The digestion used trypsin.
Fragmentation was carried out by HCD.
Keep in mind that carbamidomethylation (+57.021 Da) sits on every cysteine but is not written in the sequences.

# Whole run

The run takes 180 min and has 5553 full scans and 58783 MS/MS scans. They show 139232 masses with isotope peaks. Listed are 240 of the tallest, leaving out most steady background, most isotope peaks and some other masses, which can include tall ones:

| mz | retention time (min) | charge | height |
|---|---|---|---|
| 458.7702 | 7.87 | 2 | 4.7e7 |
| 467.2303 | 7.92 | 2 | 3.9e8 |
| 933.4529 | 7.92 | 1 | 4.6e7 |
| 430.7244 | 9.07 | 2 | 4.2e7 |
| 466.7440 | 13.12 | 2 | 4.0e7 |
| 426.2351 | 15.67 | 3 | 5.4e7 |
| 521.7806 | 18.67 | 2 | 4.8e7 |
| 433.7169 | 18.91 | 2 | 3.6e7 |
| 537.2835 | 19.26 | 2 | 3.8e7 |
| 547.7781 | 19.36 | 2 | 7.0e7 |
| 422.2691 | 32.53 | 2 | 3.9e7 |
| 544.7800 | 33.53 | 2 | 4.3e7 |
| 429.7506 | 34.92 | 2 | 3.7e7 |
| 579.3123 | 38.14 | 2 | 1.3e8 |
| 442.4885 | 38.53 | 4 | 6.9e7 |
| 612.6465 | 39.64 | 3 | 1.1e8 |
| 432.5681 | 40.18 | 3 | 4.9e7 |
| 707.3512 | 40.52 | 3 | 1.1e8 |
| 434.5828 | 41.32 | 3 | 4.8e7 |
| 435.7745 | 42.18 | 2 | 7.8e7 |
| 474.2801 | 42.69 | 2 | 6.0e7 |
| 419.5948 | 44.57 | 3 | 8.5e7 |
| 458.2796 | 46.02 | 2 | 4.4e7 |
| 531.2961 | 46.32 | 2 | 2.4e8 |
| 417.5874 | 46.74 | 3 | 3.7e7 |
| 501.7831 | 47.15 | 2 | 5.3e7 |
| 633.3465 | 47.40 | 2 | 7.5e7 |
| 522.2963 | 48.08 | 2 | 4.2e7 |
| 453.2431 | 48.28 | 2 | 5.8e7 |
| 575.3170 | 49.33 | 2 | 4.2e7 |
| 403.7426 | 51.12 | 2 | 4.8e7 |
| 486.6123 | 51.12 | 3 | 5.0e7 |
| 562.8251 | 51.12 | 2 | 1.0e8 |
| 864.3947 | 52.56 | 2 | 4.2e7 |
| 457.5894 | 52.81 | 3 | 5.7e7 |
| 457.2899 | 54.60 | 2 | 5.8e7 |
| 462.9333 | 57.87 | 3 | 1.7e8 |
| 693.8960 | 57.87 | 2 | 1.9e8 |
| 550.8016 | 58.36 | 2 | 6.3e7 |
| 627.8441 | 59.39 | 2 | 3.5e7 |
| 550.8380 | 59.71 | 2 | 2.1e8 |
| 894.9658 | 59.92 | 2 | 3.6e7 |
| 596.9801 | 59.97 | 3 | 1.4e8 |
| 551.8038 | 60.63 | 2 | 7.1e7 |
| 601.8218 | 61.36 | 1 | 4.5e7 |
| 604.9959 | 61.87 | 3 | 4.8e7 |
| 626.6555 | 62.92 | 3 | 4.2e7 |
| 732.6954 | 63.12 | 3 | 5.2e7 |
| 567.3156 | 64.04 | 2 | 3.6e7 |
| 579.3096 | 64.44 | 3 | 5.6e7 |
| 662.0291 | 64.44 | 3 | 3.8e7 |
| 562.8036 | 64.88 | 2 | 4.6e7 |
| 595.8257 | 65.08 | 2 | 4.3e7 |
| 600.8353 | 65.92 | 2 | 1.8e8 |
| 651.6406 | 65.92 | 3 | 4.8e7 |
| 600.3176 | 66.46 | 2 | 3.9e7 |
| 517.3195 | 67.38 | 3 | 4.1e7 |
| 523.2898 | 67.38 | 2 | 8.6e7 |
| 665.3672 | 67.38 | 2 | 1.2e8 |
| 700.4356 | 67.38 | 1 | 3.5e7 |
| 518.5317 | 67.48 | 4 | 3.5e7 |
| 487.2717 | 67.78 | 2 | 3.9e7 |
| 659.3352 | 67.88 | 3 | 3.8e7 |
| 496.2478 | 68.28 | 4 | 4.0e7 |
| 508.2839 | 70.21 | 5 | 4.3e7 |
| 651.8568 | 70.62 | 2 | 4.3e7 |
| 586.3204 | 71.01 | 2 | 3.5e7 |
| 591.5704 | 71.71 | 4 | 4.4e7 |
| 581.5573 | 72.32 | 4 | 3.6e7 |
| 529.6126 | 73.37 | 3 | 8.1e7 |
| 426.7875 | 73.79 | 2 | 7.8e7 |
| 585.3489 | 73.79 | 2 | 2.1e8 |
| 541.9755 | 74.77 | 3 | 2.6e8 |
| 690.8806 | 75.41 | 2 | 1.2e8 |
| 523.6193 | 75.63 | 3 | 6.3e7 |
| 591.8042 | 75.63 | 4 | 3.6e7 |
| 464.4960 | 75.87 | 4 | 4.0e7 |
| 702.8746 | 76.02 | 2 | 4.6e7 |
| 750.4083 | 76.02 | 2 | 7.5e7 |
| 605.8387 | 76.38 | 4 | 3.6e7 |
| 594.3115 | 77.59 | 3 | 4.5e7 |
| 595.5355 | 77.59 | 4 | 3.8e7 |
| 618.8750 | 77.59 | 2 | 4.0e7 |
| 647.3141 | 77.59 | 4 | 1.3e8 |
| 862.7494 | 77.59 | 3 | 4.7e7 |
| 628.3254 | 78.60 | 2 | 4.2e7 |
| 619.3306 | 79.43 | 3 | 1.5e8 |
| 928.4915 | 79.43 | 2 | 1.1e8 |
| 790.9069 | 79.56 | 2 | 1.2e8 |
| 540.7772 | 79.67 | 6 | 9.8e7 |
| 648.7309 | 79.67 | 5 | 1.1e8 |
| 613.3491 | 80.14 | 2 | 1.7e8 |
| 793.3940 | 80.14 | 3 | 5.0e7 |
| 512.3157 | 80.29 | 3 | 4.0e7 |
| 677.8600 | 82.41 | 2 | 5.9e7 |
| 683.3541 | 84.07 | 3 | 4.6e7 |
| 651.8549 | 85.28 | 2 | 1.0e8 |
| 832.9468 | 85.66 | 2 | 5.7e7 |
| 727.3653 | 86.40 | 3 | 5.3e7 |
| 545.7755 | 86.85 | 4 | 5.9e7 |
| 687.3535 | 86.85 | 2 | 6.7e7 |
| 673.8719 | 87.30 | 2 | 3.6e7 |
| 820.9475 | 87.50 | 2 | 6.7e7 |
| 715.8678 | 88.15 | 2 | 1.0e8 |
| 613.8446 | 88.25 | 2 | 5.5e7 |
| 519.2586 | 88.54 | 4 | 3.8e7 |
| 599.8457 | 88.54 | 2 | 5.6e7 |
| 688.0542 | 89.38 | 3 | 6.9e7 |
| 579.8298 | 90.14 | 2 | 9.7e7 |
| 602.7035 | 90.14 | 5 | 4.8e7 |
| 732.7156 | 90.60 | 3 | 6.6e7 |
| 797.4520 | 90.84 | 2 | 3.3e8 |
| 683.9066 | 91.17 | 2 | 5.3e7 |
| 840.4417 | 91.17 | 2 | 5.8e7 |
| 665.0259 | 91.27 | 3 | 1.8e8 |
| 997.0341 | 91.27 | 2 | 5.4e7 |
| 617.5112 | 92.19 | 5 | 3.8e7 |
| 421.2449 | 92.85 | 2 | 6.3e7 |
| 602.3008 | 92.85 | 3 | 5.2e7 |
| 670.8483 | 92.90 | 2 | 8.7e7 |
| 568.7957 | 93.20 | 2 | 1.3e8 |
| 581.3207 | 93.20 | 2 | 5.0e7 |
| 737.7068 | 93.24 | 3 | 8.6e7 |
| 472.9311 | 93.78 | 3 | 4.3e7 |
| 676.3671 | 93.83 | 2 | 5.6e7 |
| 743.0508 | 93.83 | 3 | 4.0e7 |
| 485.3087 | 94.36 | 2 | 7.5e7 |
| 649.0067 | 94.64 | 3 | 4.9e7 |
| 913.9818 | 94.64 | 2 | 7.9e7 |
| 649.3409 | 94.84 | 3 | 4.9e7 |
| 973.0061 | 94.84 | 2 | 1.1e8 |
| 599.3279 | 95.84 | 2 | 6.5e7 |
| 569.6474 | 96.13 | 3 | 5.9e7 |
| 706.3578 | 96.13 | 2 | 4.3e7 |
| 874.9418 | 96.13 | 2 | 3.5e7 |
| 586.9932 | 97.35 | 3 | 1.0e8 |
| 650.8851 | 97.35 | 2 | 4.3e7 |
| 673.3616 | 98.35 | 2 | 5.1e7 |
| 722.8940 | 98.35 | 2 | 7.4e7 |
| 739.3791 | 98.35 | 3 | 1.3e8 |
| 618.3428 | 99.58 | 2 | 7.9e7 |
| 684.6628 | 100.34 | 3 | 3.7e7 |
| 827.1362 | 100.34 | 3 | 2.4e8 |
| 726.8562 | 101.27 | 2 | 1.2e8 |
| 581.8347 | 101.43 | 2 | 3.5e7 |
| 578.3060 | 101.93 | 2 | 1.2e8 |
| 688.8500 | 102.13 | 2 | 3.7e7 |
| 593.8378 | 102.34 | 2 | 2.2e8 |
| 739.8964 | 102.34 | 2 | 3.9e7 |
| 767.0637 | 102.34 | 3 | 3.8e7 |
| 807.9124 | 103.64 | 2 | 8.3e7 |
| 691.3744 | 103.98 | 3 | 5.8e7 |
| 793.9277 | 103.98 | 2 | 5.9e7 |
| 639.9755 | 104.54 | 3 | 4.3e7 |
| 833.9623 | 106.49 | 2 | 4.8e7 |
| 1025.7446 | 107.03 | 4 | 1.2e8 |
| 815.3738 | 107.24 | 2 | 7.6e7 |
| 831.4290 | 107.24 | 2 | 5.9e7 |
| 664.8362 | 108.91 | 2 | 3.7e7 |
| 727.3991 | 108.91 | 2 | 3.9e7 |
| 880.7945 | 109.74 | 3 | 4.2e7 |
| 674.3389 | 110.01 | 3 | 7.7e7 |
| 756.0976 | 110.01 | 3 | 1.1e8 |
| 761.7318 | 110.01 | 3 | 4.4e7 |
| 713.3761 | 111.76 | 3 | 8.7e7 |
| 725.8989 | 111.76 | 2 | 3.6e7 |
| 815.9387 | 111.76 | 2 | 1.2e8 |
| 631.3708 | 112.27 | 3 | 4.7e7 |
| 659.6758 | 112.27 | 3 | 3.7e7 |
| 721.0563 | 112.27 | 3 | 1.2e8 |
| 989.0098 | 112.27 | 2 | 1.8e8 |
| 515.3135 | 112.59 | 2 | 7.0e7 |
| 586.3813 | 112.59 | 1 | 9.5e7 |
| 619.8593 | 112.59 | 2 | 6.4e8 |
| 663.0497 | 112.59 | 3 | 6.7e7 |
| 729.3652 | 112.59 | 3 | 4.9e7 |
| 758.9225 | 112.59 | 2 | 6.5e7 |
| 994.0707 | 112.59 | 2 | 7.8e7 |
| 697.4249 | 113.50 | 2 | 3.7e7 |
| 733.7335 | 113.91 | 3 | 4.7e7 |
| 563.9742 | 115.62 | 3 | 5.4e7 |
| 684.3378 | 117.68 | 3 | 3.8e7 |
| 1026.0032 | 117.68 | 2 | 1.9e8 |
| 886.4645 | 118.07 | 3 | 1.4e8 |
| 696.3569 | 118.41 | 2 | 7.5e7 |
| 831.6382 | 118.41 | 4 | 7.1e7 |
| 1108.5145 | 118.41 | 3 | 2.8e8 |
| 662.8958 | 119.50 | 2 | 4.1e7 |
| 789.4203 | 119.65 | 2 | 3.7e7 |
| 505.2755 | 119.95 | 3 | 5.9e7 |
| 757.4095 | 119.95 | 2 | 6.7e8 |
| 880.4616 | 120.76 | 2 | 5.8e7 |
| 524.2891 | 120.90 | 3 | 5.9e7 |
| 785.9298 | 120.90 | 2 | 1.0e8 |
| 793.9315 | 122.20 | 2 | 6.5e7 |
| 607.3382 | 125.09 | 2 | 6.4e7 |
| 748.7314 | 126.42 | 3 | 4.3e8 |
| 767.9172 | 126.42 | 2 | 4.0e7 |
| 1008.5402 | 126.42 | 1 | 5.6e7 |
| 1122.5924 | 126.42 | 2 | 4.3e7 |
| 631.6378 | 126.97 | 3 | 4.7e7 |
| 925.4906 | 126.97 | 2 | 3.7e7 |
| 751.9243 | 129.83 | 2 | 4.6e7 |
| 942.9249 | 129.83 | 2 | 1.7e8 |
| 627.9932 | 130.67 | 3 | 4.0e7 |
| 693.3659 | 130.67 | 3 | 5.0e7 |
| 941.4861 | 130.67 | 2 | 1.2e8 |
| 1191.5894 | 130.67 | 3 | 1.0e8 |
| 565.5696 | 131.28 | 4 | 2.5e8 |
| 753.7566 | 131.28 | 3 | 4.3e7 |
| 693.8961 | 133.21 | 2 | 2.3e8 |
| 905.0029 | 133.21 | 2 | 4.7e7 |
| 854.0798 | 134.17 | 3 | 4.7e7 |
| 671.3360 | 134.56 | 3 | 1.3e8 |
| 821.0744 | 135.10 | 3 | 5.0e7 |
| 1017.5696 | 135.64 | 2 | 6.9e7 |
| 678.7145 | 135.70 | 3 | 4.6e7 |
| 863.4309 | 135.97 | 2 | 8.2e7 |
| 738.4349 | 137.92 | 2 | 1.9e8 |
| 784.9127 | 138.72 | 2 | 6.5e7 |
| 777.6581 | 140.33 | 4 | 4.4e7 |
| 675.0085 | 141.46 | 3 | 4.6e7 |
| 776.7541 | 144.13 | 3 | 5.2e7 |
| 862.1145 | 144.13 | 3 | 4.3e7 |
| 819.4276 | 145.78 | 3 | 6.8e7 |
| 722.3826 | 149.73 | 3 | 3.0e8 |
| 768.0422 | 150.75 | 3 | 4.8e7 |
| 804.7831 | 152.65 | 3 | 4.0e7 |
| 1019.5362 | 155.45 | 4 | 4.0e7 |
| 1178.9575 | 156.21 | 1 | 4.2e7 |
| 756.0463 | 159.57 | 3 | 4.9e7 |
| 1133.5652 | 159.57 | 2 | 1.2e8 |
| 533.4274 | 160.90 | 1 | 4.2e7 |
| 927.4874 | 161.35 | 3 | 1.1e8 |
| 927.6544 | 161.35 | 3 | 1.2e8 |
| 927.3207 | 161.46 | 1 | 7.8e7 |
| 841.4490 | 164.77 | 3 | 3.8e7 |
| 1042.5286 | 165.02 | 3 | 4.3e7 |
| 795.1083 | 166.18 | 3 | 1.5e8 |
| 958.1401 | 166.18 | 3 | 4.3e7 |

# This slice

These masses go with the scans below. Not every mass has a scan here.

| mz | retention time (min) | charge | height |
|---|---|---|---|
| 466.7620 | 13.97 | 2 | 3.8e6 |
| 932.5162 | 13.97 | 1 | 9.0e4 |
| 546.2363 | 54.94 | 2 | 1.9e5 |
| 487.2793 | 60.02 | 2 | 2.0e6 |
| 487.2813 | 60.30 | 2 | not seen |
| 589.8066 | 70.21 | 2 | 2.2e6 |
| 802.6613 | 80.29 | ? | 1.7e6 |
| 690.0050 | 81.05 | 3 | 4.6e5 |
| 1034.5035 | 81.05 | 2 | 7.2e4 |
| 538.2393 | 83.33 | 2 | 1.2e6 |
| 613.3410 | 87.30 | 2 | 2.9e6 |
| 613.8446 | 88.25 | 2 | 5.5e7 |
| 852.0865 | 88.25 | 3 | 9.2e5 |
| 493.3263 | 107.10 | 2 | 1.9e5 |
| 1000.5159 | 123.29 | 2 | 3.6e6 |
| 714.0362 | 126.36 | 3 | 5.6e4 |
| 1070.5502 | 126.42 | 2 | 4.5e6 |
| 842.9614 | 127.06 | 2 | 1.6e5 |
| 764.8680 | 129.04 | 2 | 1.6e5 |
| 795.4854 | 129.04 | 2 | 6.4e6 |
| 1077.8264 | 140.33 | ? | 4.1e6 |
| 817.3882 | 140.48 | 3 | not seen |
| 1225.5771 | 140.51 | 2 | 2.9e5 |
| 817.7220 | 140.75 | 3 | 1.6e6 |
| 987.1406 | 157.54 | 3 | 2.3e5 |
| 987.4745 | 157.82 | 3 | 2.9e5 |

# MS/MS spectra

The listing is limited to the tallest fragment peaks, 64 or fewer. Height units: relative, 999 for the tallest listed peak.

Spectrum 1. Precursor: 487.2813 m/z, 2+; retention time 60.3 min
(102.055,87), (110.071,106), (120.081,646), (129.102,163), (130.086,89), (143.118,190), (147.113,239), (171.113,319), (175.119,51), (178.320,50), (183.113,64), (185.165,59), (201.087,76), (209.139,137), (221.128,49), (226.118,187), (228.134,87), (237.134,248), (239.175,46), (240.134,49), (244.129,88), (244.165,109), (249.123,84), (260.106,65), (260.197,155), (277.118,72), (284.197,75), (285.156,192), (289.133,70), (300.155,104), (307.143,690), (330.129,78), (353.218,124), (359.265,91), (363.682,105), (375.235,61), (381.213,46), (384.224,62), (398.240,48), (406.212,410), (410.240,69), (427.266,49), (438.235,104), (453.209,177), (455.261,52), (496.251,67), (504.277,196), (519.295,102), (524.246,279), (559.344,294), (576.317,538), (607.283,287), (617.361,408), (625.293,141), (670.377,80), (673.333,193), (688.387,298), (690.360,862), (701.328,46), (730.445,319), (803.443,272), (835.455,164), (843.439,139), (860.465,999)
What it could be:
#1 LGLNGLVCK	99%
Ions assigned:
- 860.465: y8
- 690.360: y6
- 307.143: y2
- 576.317: y5
- 406.212: y3
- 171.113: b2
- 803.443: y7
- 147.113: y1
- 673.333: y6-NH3
- 285.156: int(GLN)
- 143.118: a2
- 129.102: y1-H2O
- 843.439: y8-NH3
- 438.235: b5-NH3
- 519.295: y4
- 130.086: y1-NH3
- 228.134: int(LN)
- 284.197: b3
- 289.133: y2-H2O
- 260.106: int(VC)
- 384.224: int(NGLV)
- 455.261: b5
- 427.266: a5
- 398.240: b4
- 381.213: b4-NH3

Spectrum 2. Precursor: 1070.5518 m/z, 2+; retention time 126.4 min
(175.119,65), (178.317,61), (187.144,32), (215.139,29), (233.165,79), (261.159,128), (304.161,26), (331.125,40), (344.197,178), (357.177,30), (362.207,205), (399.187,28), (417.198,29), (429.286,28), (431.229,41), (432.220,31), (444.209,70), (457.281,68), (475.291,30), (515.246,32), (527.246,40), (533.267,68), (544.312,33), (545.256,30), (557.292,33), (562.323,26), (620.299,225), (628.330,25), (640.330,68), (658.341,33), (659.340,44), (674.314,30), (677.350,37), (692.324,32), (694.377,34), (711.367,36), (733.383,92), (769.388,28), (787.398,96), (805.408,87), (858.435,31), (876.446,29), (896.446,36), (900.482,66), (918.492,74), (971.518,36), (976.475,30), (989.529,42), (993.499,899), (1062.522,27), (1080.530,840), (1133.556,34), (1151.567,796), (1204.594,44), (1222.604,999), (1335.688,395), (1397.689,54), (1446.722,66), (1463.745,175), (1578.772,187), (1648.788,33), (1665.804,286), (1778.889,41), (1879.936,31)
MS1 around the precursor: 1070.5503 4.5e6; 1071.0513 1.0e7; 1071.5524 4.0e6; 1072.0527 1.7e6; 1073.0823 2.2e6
What it could be:
#1 LFTLSDQLAASPYLSTQER	99%
Ions assigned:
- 1222.604: y11
- 993.499: y8
- 1080.530: y9
- 1151.567: y10
- 1335.688: y12
- 1665.804: y15
- 620.299: y5
- 362.207: b3
- 1578.772: y14
- 344.197: b3-H2O
- 1463.745: y13
- 261.159: b2
- 787.398: b7-H2O
- 733.383: y6
- 805.408: b7
- 233.165: a2
- 918.492: b8
- 444.209: int(LSDQ)
- 457.281: b4-H2O
- 533.267: y4
- 1446.722: y13-NH3
- 900.482: b8-H2O
- 175.119: y1
- 1204.594: y11-H2O
- 659.340: b6-H2O
- 989.529: b9
- 1778.889: y16
- 331.125: int(SDQ)
- 677.350: b6
- 971.518: b9-H2O
- 896.446: y7
- 1133.556: y10-H2O
- 1648.788: y15-NH3
- 544.312: b5-H2O
- 187.144: int(TL-CO)
- 1879.936: y17
- 432.220: y3
- 357.177: int(DQL)
- 976.475: y8-NH3
- 475.291: b4
- 215.139: int(TL)
- 417.198: int(TLSD)
- 1062.522: y9-H2O
- 562.323: b5
- 304.161: y2

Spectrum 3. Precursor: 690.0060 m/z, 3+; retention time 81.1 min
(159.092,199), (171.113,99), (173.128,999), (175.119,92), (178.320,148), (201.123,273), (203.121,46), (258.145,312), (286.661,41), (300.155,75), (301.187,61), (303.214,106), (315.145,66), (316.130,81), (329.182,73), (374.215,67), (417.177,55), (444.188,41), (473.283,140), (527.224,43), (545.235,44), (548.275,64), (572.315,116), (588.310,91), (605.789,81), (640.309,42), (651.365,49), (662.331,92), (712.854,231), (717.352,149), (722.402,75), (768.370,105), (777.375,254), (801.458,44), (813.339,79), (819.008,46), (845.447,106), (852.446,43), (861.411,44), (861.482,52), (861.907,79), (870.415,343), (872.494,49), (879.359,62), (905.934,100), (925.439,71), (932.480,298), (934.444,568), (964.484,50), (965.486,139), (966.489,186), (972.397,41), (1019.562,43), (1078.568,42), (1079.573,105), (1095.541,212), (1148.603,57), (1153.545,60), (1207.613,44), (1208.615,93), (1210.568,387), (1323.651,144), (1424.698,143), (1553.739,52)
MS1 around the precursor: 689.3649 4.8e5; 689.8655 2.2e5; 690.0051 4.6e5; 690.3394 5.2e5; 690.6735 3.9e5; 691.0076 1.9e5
What it could be:
#1 SLGAWETIDYSKEDVAQR	99%
Ions assigned:
- 173.128: a2
- 934.444: y16(2+)
- 1210.568: y10
- 870.415: y14(2+)
- 258.145: b3
- 932.480: y8
- 201.123: b2
- 777.375: y13(2+)
- 712.854: y12(2+)
- 1095.541: y9
- 159.092: immonium W
- 717.352: y6
- 1323.651: y11
- 1424.698: y12
- 473.283: y4
- 845.447: y7
- 768.370: y13-H2O(2+)
- 905.934: y15(2+)
- 171.113: int(LG)
- 662.331: y11(2+)
- 175.119: y1
- 588.310: y5
- 605.789: y10(2+)
- 316.130: int(WE)
- 861.907: y14-NH3(2+)
- 329.182: b4
- 925.439: y16-H2O(2+)
- 374.215: y3
- 315.145: int(GAW)
- 548.275: y9(2+)
- 301.187: a4
- 417.177: int(WET)
- 1553.739: y13
- 861.411: y14-H2O(2+)
- 444.188: int(GAWE)
Probably co-isolated: MVEFAQAQSVLR (2+), giving y7 801.458, y8 872.494, y9 1019.562, y10 1148.603

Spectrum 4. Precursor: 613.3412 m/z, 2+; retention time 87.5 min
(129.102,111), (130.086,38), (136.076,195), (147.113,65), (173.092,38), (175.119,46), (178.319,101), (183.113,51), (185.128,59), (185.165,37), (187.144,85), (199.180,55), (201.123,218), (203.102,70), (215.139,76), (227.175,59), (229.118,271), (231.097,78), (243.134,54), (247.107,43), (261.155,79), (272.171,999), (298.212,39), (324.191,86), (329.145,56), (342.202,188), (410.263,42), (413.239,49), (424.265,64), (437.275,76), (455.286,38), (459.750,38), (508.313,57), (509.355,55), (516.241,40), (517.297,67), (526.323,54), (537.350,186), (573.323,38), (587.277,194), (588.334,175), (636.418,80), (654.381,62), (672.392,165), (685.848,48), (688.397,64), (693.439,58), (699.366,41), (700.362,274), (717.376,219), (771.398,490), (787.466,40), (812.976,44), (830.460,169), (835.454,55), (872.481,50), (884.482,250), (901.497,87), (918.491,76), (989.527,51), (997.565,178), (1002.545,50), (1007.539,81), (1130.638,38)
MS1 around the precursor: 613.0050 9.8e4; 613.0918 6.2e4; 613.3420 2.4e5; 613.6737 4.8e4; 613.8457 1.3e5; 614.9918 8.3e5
What it could be:
#1 EVLLALAEDPR	99%
Ions assigned:
- 272.171: y2
- 771.398: y7
- 700.362: y6
- 229.118: b2
- 884.482: y8
- 201.123: a2
- 587.277: y5
- 342.202: b3
- 997.565: y9
- 324.191: b3-H2O
- 437.275: b4-H2O
- 185.128: int(LA)
- 227.175: int(LL)
- 508.313: b5-H2O
- 199.180: int(LL-CO)
- 526.323: b5
- 175.119: y1
- 516.241: y4
- 298.212: int(LLA)
- 455.286: b4
Probably co-isolated: GRPILVGTATIETSEHVSNLLNK (4+), giving y1 147.113, y2 261.155, b4 424.265, b5 537.350, b6 636.418, y6 688.397, b7 693.439, y7 787.466

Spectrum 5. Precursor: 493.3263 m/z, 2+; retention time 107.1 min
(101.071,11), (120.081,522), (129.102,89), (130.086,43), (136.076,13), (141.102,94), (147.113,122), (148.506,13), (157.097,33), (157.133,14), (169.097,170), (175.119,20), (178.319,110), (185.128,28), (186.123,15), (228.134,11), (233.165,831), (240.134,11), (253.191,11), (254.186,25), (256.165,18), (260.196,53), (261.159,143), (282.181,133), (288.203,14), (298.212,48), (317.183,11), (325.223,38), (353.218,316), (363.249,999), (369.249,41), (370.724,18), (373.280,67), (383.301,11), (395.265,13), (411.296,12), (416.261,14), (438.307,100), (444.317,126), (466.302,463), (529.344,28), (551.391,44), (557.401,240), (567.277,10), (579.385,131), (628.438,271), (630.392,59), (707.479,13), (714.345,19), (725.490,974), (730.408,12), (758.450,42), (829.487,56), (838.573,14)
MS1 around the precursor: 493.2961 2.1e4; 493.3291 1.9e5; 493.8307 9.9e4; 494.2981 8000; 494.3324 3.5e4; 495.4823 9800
What it could be:
#1 FLPAIALIK	95%
Ions assigned:
- 363.249: y7(2+)
- 725.490: y7
- 233.165: a2
- 120.081: immonium F
- 466.302: int(PAIAL)
- 353.218: int(PAIA)
- 628.438: y6
- 557.401: y5
- 169.097: int(PA)
- 261.159: b2
- 282.181: int(LPA)
- 579.385: int(PAIALI)
- 444.317: y4
- 147.113: y1
- 141.102: int(PA-CO)
- 129.102: y1-H2O
- 373.280: y3
- 260.196: y2
- 298.212: int(IAL)
- 130.086: y1-NH3
- 369.249: int(AIAL)
- 185.128: int(AI)
- 256.165: int(AIA)
- 157.133: int(AI-CO)
- 838.573: y8
- 395.265: int(LPAI)
- 411.296: int(IALI)

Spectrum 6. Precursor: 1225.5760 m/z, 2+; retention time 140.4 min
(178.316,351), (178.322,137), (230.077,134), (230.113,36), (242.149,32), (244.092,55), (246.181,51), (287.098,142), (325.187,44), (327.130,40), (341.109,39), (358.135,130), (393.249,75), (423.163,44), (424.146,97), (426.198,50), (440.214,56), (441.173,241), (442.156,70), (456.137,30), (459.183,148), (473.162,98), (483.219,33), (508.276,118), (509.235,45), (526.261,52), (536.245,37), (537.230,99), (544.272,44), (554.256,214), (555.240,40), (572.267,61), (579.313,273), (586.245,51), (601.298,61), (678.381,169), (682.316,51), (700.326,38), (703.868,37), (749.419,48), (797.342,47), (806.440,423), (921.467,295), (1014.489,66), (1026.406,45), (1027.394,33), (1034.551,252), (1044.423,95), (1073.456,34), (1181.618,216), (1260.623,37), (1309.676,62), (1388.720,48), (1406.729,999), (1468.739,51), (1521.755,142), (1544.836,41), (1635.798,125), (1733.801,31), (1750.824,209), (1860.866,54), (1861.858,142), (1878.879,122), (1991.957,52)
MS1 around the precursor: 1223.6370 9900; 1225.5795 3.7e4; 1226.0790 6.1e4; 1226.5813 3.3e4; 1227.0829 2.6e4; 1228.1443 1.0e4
What it could be:
#1 NDGATIQDNDPQFLDGAVADFVK	99%
Ions assigned:
- 1406.729: y13
- 806.440: y8
- 921.467: y9
- 579.313: y5
- 1034.551: y10
- 441.173: b5-H2O
- 1181.618: y11
- 554.256: b6-H2O
- 1750.824: y16
- 678.381: y6
- 459.183: b5
- 1521.755: y14
- 1861.858: y17-NH3
- 287.098: b3
- 230.077: b2
- 358.135: b4
- 1635.798: y15
- 1878.879: y17
- 508.276: y4
- 473.162: int(QDND)
- 1044.423: b10
- 393.249: y3
- 442.156: b5-NH3
- 1309.676: y12
- 572.267: b6
- 601.298: int(PQFLD)
- 244.092: int(QD)
- 1860.866: y17-H2O
- 1991.957: y18
- 682.316: b7-H2O
- 246.181: y2
- 1388.720: y13-H2O
- 749.419: y7
- 797.342: b8-H2O
- 1026.406: b10-H2O
- 544.272: a6
- 327.130: int(NDP)
- 555.240: b6-NH3
- 341.109: b4-NH3
- 700.326: b7
- 703.868: y13(2+)
- 230.113: int(GAT)
- 1027.394: b10-NH3
- 242.149: int(IQ)
- 1733.801: y16-NH3

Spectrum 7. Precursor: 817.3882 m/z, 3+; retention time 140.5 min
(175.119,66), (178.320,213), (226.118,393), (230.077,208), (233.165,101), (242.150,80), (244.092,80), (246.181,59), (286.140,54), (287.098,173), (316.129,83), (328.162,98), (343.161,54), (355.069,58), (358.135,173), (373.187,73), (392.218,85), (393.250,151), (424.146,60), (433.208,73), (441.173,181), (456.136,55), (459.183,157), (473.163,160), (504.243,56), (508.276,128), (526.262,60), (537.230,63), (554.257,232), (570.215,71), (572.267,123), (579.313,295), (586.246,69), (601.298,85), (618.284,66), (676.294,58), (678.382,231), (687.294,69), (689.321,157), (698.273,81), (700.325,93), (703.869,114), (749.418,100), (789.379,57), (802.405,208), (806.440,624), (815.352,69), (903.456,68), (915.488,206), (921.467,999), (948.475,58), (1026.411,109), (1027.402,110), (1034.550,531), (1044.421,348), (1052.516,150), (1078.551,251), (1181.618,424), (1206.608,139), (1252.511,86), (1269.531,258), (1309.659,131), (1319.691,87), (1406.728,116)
The same neutral mass as scan 6, in a different charge state and at about the same time. Shared peaks include that scan's y6, y7, y8, y9, y10, y11, y13 and y13(2+).
What it could be:
#1 NDGATIQDNDPQFLDGAVADFVK	99%
Ions assigned:
- 921.467: y9
- 806.440: y8
- 1034.550: y10
- 1181.618: y11
- 226.118: int(PQ)
- 1044.421: b10
- 579.313: y5
- 1269.531: b12
- 554.257: b6-H2O
- 678.382: y6
- 230.077: b2
- 441.173: b5-H2O
- 358.135: b4
- 287.098: b3
- 473.163: int(QDND)
- 459.183: b5
- 393.250: y3
- 508.276: y4
- 572.267: b6
- 1406.728: y13
- 703.869: y13(2+)
- 1027.402: b10-NH3
- 1026.411: b10-H2O
- 749.418: y7
- 700.325: b7
- 1252.511: b12-NH3
- 601.298: int(PQFLD)
- 244.092: int(QD)
- 242.150: int(IQ)
- 433.208: int(FLDG)
- 373.187: int(PQF)
- 815.352: b8
- 903.456: y9-H2O
- 246.181: y2
- 286.140: int(LDG)
- 343.161: int(DGAV)
Probably co-isolated: EWLQYLLANDVDR (2+), giving y1 175.119, b2 316.129, y4 504.243, y5 618.284, y6 689.321, y7 802.405, y8 915.488, y9 1078.551, y10 1206.608, y11 1319.691

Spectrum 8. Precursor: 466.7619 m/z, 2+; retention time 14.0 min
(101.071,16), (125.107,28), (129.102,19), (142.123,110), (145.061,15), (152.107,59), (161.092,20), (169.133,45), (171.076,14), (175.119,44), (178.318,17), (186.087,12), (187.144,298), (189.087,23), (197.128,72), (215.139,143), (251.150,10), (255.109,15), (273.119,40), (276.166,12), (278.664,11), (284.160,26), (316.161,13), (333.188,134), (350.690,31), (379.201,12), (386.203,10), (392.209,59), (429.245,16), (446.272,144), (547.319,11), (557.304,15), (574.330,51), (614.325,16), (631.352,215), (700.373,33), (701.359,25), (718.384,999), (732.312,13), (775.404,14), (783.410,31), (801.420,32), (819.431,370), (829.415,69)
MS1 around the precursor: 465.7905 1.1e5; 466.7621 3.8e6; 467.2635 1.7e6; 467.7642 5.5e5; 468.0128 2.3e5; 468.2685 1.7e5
What it could be:
#1 LTSGQLGTR	99%
Ions assigned:
- 718.384: y7
- 819.431: y8
- 187.144: a2
- 631.352: y6
- 446.272: y4
- 215.139: b2
- 333.188: y3
- 197.128: b2-H2O
- 574.330: y5
- 175.119: y1
- 273.119: int(SGQ)
- 700.373: y7-H2O
- 801.420: y8-H2O
- 350.690: y7-H2O(2+)
- 284.160: b3-H2O
- 701.359: y7-NH3
- 189.087: int(TS)
- 161.092: int(TS-CO)
- 429.245: y4-NH3
- 614.325: y6-NH3
- 101.071: immonium Q
- 557.304: y5-NH3
- 255.109: int(SGQ-H2O)
- 145.061: int(SG)
- 171.076: int(TS-H2O)
- 316.161: y3-NH3
- 186.087: int(GQ)
- 276.166: y2
- 278.664: y5-H2O(2+)
- 386.203: int(SGQL)

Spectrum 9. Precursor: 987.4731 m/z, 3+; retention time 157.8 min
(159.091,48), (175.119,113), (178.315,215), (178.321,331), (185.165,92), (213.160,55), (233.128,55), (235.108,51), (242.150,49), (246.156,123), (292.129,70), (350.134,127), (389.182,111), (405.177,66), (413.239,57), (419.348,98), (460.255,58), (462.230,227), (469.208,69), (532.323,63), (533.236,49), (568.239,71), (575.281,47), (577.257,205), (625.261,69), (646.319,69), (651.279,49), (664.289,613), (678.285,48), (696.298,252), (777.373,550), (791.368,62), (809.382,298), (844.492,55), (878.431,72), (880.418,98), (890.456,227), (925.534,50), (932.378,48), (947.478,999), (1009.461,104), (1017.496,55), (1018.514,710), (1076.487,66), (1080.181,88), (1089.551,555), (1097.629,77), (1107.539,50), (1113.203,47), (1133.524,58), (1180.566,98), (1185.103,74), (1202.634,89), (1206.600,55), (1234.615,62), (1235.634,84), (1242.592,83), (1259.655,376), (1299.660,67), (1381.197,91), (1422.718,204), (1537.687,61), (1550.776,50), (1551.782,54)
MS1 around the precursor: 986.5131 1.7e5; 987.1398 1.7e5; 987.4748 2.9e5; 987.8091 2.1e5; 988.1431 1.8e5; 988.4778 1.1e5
What it could be:
#1 YADFAGAIAEANNTQYGLAAGLLSDSEAR with an M+1 precursor	90%
Ions assigned:
- 947.478: y9
- 1018.514: y10
- 664.289: y6
- 1089.551: y11
- 777.373: y7
- 1259.655: y13
- 809.382: b8
- 696.298: b7
- 462.230: y4
- 890.456: y8
- 577.257: y5
- 1422.718: y14
- 350.134: b3
- 246.156: y2
- 175.119: y1
- 1009.461: b10
- 880.418: b9
- 1202.634: y12
- 568.239: b5
- 292.129: int(QY)
- 625.261: b6
- 405.177: int(ADFA)
- 791.368: b8-H2O
- 1537.687: b15
- 1551.782: y15+i
- 235.108: b2
- 1550.776: y15
- 242.150: int(GAI)
- 678.285: b7-H2O

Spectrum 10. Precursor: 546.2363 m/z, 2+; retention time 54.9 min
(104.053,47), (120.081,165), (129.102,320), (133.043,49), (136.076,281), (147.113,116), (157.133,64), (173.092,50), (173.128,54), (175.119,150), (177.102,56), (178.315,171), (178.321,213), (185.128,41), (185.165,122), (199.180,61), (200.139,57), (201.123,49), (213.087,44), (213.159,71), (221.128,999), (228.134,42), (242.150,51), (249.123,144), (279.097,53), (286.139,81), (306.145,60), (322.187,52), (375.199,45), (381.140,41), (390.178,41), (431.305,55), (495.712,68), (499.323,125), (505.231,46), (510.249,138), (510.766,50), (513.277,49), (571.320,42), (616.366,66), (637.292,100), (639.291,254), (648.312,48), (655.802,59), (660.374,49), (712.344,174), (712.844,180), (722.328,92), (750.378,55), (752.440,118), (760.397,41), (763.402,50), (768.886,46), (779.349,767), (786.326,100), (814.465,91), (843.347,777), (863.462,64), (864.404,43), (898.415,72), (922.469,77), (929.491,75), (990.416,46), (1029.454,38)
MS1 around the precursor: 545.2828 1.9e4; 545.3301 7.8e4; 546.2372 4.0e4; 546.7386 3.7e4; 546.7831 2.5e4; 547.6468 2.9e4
What it could be:
#1 TFGM[Oxidation]EGMFR	99%
Ions assigned:
- 221.128: a2
- 843.347: y7
- 779.349: y7-CH4SO
- 639.291: y5
- 120.081: immonium F
- 175.119: y1
- 249.123: b2
- 510.249: y4
- 786.326: y6
- 722.328: y6-CH4SO
- 495.712: y8(2+)
- 306.145: b3
- 322.187: y2
- 104.053: immonium M
- 990.416: y8

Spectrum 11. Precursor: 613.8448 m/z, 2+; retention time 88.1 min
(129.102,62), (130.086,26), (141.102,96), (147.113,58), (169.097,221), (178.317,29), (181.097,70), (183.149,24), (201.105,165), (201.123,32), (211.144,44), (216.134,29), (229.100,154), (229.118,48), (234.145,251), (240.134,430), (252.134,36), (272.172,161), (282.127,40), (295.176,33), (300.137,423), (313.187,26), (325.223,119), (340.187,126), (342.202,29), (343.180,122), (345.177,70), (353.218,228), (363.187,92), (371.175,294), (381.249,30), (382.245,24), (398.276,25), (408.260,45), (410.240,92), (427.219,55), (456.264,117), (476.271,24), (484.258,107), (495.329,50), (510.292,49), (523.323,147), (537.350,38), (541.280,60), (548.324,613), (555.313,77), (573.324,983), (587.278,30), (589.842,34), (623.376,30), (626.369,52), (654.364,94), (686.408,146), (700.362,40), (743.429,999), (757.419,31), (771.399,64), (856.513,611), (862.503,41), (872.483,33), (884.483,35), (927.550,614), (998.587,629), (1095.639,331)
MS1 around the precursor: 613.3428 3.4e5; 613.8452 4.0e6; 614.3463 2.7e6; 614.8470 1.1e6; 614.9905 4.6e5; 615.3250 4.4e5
What it could be:
#1 EVLLALAEDPR with an M+1 precursor	45%
Ions assigned:
- 272.172: y2
- 771.399: y7
- 229.118: b2
- 700.362: y6
- 884.483: y8
- 201.123: a2
- 587.278: y5
- 342.202: b3

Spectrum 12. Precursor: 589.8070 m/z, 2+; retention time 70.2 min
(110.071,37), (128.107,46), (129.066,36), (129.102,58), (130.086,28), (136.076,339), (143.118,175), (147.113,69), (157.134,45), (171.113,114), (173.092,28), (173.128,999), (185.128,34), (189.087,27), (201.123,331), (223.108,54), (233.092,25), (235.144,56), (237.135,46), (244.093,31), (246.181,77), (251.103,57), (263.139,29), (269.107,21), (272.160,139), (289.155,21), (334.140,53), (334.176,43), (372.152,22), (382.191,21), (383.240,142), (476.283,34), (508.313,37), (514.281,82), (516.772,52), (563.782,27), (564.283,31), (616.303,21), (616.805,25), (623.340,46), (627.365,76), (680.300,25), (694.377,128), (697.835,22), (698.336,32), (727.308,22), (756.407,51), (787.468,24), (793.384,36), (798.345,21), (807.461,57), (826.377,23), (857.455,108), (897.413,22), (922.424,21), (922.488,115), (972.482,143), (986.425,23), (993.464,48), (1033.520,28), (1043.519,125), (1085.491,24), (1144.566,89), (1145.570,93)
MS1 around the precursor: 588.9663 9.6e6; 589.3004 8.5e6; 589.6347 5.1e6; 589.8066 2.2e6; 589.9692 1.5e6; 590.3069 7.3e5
What it could be:
#1 GAQDLADYVVK	99%
Ions assigned:
- 136.076: immonium Y
- 694.377: y6
- 922.488: y8
- 246.181: y2
- 147.113: y1
- 129.102: y1-H2O
- 807.461: y7
- 516.772: y9-H2O(2+)
- 623.340: y5
- 508.313: y4
- 129.066: b2
- 1033.520: y9-NH3
- 130.086: y1-NH3
- 372.152: b4
Probably co-isolated: TVAVYSTADTELMHVK (3+), giving b2 201.123, b3 272.160, y3 383.240, y4 514.281, y5 627.365, y6 756.407, y7 857.455, y8 972.482, y9 1043.519, y10 1144.566

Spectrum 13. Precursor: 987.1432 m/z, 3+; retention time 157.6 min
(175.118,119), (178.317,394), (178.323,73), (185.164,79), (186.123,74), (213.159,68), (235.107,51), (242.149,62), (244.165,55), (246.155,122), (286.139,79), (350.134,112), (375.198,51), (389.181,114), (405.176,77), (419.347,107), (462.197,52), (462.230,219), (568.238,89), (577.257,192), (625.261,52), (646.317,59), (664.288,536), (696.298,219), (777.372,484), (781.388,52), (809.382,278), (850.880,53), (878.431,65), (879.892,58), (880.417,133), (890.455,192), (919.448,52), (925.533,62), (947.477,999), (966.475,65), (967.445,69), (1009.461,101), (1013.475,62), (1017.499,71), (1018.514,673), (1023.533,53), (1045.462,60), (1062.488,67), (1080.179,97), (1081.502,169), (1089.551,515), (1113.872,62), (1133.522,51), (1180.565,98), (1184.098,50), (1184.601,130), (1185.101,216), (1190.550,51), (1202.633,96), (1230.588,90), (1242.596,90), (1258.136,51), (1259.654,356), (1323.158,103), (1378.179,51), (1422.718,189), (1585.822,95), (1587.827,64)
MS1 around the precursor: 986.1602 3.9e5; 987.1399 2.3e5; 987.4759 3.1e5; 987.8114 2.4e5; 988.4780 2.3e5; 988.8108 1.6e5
What it could be:
#1 YADFAGAIAEANNTQYGLAAGLLSDSEAR	99%
Ions assigned:
- 947.477: y9
- 1018.514: y10
- 664.288: y6
- 1089.551: y11
- 777.372: y7
- 1259.654: y13
- 809.382: b8
- 462.230: y4
- 696.298: b7
- 890.455: y8
- 577.257: y5
- 1422.718: y14
- 880.417: b9
- 246.155: y2
- 175.118: y1
- 350.134: b3
- 1009.461: b10
- 1202.633: y12
- 568.238: b5
- 405.176: int(ADFA)
- 1062.488: b11-H2O
- 242.149: int(GAI)
- 625.261: b6
- 781.388: a8
- 235.107: b2
- 375.198: y3

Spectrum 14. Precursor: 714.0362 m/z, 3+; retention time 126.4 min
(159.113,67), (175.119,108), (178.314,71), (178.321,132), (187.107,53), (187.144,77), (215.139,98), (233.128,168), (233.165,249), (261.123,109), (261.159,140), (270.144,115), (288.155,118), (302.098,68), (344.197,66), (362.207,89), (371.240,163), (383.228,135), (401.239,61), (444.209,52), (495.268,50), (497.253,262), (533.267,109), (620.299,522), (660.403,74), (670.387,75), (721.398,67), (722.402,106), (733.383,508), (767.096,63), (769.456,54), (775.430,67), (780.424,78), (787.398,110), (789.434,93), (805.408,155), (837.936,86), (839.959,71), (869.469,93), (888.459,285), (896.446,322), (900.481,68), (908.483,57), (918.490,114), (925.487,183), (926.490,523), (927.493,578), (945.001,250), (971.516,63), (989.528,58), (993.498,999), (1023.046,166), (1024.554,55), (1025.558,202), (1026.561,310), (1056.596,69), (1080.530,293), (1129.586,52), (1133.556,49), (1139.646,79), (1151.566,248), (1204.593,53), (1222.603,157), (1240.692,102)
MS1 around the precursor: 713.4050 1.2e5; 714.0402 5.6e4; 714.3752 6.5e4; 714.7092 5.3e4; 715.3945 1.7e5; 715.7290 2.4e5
The same neutral mass as scan 2, in a different charge state and at about the same time. Recurring here: that scan's y4, y5, y6, y7, y8, y9, y10 and y11.
What it could be:
#1 LFTLSDQLAASPYLSTQER	99%
Ions assigned:
- 993.498: y8
- 620.299: y5
- 733.383: y6
- 896.446: y7
- 1080.530: y9
- 497.253: y8(2+)
- 233.165: a2
- 1151.566: y10
- 233.128: int(PY-CO)
- 1222.603: y11
- 805.408: b7
- 261.159: b2
- 918.490: b8
- 787.398: b7-H2O
- 533.267: y4
- 261.123: int(PY)
- 175.119: y1
- 215.139: int(TL)
- 362.207: b3
- 187.144: int(TL-CO)
- 900.481: b8-H2O
- 344.197: b3-H2O
- 971.516: b9-H2O
- 989.528: b9
- 1204.593: y11-H2O
- 1129.586: b11-H2O
- 444.209: int(LSDQ)
- 1133.556: y10-H2O

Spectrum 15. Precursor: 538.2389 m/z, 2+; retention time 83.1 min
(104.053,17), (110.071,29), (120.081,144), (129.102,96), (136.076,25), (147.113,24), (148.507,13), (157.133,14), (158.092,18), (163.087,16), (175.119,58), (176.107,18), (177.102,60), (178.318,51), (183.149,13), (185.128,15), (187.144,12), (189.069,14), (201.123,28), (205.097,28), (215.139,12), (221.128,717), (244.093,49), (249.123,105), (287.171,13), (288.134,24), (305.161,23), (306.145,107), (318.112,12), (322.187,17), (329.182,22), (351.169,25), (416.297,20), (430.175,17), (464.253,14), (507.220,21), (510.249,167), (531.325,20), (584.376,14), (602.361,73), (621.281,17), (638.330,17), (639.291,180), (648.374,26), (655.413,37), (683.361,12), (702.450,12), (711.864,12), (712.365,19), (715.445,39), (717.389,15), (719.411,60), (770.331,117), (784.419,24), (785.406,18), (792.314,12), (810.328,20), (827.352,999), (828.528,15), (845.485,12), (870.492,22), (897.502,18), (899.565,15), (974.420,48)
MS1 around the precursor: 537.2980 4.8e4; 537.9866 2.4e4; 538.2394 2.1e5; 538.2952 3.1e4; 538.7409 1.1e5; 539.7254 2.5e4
Against scan 10, the neutral mass is about 15.99 Da lighter. The peaks in common include that scan's b2, b3, y1, y2, y4 and y5. Moved by the same mass: scan 10's y6 to 770.331, y7 to 827.352, y8 to 974.420.
What it could be:
#1 TFGMEGMFR	99%
Ions assigned:
- 827.352: y7
- 221.128: a2
- 639.291: y5
- 510.249: y4
- 120.081: immonium F
- 770.331: y6
- 306.145: b3
- 249.123: b2
- 177.102: int(FG-CO)
- 175.119: y1
- 974.420: y8
- 205.097: int(FG)
- 288.134: b3-H2O
- 305.161: y2-NH3
- 810.328: y7-NH3
- 158.092: y1-NH3
- 621.281: y5-H2O
- 322.187: y2
- 104.053: immonium M
- 189.069: int(GM)
- 318.112: int(GME)

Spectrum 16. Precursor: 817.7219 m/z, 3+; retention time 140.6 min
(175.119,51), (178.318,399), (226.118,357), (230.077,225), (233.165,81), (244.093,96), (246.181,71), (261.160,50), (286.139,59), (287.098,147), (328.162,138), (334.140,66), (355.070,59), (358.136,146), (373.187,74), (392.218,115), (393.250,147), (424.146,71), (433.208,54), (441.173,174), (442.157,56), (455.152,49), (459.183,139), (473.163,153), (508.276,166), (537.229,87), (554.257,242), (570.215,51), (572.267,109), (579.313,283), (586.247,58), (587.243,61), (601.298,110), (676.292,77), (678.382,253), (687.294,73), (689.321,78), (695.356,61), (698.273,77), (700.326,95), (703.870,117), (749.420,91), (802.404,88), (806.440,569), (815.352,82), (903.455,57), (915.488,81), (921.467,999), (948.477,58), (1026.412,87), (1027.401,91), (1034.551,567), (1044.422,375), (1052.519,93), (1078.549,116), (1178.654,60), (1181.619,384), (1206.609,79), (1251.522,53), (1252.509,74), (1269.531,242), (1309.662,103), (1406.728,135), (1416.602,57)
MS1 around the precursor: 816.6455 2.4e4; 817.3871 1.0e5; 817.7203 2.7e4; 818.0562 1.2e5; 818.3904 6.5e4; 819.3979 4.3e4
What it could be:
#1 NDGATIQDNDPQFLDGAVADFVK with an M+1 precursor	99%
Ions assigned:
- 921.467: y9
- 806.440: y8
- 1034.551: y10
- 1181.619: y11
- 1044.422: b10
- 226.118: int(PQ)
- 579.313: y5
- 678.382: y6
- 1269.531: b12
- 554.257: b6-H2O
- 230.077: b2
- 441.173: b5-H2O
- 508.276: y4
- 473.163: int(QDND)
- 287.098: b3
- 393.250: y3
- 358.136: b4
- 459.183: b5
- 1406.728: y13
- 703.870: y13(2+)
- 601.298: int(PQFLD)
- 572.267: b6
- 244.093: int(QD)
- 700.326: b7
- 1027.401: b10-NH3
- 749.420: y7
- 1026.412: b10-H2O
- 815.352: b8
- 233.165: int(FL-CO)
- 1252.509: b12-NH3
- 373.187: int(PQF)
- 246.181: y2
- 334.140: int(ADF)
- 695.356: y13-NH3(2+)
- 286.139: int(LDG)
- 903.455: y9-H2O
- 1416.602: b13
- 442.157: b5-NH3
- 433.208: int(FLDG)
- 1251.522: b12-H2O
- 261.160: int(FL)

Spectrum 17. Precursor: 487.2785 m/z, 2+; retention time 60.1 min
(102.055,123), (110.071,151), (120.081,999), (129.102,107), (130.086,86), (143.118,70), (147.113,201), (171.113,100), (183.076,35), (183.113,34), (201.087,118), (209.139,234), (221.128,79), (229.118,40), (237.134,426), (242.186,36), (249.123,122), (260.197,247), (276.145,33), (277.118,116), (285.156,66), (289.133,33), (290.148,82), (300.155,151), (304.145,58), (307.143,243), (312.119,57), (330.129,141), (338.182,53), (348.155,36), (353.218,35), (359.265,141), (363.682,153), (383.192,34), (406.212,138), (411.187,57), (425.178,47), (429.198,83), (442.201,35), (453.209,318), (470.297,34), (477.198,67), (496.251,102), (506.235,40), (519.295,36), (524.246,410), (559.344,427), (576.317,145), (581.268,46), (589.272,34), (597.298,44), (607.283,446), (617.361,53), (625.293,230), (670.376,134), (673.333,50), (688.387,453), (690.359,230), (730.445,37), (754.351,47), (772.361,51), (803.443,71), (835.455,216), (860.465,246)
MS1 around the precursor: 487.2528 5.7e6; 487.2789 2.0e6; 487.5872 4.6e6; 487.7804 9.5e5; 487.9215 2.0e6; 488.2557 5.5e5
The same precursor as scan 1 and at about the same time. The peaks in common include scan 1's y1, y2, y3, y4, y5, y6, y7 and y8.
What it could be:
#1 LGLNGLVCK	99%
Ions assigned:
- 860.465: y8
- 307.143: y2
- 690.359: y6
- 147.113: y1
- 576.317: y5
- 406.212: y3
- 129.102: y1-H2O
- 171.113: b2
- 130.086: y1-NH3
- 803.443: y7
- 143.118: a2
- 673.333: y6-NH3
- 519.295: y4
- 289.133: y2-H2O
Probably co-isolated: HVTDATFEAEVLK (3+), giving b2 237.134, y2 260.197, b3 338.182, y3 359.265, b4 453.209, b5 524.246, y5 559.344, b6 625.293, y6 688.387, b7 772.361, y7 835.455

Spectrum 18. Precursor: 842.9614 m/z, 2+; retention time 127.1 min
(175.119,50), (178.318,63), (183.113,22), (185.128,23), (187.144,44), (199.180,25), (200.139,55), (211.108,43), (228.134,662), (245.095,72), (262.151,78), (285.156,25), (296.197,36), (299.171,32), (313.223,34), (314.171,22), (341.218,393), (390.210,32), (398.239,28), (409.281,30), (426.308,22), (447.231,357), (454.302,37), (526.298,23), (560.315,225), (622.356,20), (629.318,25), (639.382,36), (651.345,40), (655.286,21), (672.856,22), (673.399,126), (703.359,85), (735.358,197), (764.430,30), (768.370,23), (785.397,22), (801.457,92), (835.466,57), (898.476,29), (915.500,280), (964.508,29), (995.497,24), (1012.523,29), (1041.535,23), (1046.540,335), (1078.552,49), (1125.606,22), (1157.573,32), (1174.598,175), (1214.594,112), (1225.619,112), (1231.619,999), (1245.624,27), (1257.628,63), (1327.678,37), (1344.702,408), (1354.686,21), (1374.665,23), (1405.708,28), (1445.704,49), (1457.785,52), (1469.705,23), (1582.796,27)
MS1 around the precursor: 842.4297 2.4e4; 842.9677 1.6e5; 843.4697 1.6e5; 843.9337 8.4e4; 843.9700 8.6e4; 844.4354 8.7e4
What it could be:
#1 LNILGQMNQIIGQSR	99%
Ions assigned:
- 1231.619: y11
- 228.134: b2
- 1344.702: y12
- 341.218: b3
- 447.231: y4
- 1046.540: y9
- 915.500: y8
- 560.315: y5
- 1174.598: y10
- 673.399: y6
- 1214.594: y11-NH3
- 801.457: y7
- 262.151: y2
- 200.139: a2
- 1457.785: y13
- 175.119: y1
- 211.108: b2-NH3
- 454.302: b4
- 1327.678: y12-NH3
- 639.382: b6
- 313.223: a3
- 1157.573: y10-NH3
- 390.210: y3
- 299.171: int(LGQ)
- 1012.523: b9
- 898.476: y8-NH3
- 398.239: int(NILG)
- 995.497: b9-NH3
- 426.308: a4
- 1125.606: b10
- 672.856: y12(2+)
- 622.356: b6-NH3
Probably co-isolated: TLPM[Oxidation]FNEALTFVER (2+), giving y5 651.345, y6 764.430, y7 835.466, y8 964.508, y9 1078.552, y10 1225.619, y12 1469.705, y13 1582.796

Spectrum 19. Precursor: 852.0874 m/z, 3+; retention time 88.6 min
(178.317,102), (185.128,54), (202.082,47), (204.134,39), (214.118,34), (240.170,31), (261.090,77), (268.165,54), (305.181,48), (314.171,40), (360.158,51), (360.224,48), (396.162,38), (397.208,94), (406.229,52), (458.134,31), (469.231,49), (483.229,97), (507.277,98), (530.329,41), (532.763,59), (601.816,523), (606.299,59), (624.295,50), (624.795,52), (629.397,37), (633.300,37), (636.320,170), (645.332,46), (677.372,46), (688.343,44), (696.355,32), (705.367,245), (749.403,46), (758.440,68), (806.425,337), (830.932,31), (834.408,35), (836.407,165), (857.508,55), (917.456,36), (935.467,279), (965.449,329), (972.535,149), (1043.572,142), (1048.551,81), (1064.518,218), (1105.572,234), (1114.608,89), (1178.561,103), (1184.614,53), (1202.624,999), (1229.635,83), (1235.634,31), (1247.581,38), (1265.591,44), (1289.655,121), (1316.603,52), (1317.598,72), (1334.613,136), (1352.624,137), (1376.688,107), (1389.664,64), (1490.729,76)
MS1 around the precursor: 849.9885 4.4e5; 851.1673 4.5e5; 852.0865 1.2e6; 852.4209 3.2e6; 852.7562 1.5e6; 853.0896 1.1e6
What it could be:
#1 SNHGPLVMEVNSSPGLEGIETTTGK	99%
Ions assigned:
- 1202.624: y12
- 601.816: y12(2+)
- 806.425: y8
- 965.449: b9
- 935.467: y9
- 705.367: b7
- 1105.572: y11
- 1064.518: b10
- 636.320: y6
- 836.407: b8
- 1352.624: b13
- 1334.613: b13-H2O
- 1289.655: y13
- 1376.688: y14
- 1178.561: b11
- 507.277: y5
- 483.229: b9(2+)
- 397.208: int(PGLE)
- 1048.551: y10
- 261.090: int(ME)
- 1490.729: y15
- 606.299: b6
- 532.763: b10(2+)
- 268.165: int(GPL)
- 1184.614: y12-H2O
- 406.229: y4
- 624.795: b12-H2O(2+)+i
- 360.158: int(VME)
- 624.295: b12-H2O(2+)
- 305.181: y3
- 202.082: b2
- 749.403: y7
- 677.372: a7
- 645.332: y13(2+)
- 688.343: b7-NH3
- 1265.591: b12
- 204.134: y2
- 396.162: b4
- 1247.581: b12-H2O
- 633.300: b12(2+)
- 917.456: y9-H2O
- 214.118: int(VN)

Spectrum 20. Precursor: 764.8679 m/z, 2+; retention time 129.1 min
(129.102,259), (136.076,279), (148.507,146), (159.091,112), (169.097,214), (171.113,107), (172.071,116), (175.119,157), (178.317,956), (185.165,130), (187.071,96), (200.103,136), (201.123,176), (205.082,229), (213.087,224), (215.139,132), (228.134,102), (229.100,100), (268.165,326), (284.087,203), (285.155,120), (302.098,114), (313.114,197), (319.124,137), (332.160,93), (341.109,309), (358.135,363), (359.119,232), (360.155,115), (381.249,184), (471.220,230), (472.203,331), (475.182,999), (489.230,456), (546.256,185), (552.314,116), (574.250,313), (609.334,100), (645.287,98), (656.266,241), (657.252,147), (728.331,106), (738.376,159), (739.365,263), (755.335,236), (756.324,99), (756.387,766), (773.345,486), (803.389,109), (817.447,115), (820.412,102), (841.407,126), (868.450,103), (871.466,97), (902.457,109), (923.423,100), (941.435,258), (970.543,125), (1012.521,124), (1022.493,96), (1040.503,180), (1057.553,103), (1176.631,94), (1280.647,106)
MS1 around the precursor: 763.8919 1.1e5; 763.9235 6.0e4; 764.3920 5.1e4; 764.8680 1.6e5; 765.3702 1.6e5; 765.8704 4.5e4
What it could be:
#1 QAPDFDVPAVLGNGE	90%
Ions assigned:
- 475.182: int(PDFD)
- 756.387: y8
- 773.345: b7
- 489.230: y5
- 358.135: y4-H2O
- 472.203: y5-NH3
- 268.165: int(VPA)
- 574.250: int(PDFDV)
- 739.365: y8-NH3
- 941.435: b9
- 656.266: b6-H2O
- 755.335: b7-H2O
- 359.119: y4-NH3
- 471.220: y5-H2O
- 205.082: y2
- 213.087: int(PD)
- 169.097: int(AP)
- 381.249: int(PAVL)
- 1040.503: b10
- 738.376: y8-H2O
- 657.252: b6-NH3
- 319.124: y3
- 200.103: b2
- 285.155: int(LGN)
- 172.071: int(GN)
- 552.314: int(PAVLGN)
- 360.155: int(PDF)
- 302.098: y3-NH3
- 171.113: int(AV)
- 923.423: b9-H2O
- 756.324: b7-NH3
- 1022.493: b10-H2O
- 187.071: y2-H2O

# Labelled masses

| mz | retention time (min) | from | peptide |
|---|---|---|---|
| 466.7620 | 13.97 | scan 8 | LTSGQLGTR |
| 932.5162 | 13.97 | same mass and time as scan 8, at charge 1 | LTSGQLGTR |
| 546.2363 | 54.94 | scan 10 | TFGM[Oxidation]EGMFR |
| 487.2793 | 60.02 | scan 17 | LGLNGLVCK |
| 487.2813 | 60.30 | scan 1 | LGLNGLVCK |
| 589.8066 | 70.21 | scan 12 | GAQDLADYVVK |
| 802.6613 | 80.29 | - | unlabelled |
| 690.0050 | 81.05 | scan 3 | SLGAWETIDYSKEDVAQR |
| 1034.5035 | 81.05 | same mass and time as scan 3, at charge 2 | SLGAWETIDYSKEDVAQR |
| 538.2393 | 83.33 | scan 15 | TFGMEGMFR |
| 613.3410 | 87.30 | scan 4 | EVLLALAEDPR |
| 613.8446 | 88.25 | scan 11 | EVLLALAEDPR with an M+1 precursor (only a guess) |
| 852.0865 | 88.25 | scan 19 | SNHGPLVMEVNSSPGLEGIETTTGK |
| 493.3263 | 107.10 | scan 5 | FLPAIALIK |
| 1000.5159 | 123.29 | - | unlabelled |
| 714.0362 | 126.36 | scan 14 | LFTLSDQLAASPYLSTQER |
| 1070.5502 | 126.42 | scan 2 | LFTLSDQLAASPYLSTQER |
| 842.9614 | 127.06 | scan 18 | LNILGQMNQIIGQSR |
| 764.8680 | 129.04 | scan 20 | QAPDFDVPAVLGNGE |
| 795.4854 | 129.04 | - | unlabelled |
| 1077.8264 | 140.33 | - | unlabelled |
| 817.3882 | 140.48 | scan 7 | NDGATIQDNDPQFLDGAVADFVK |
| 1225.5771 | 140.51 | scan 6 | NDGATIQDNDPQFLDGAVADFVK |
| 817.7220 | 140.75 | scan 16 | NDGATIQDNDPQFLDGAVADFVK with an M+1 precursor |
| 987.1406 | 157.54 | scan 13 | YADFAGAIAEANNTQYGLAAGLLSDSEAR |
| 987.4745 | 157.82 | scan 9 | YADFAGAIAEANNTQYGLAAGLLSDSEAR with an M+1 precursor |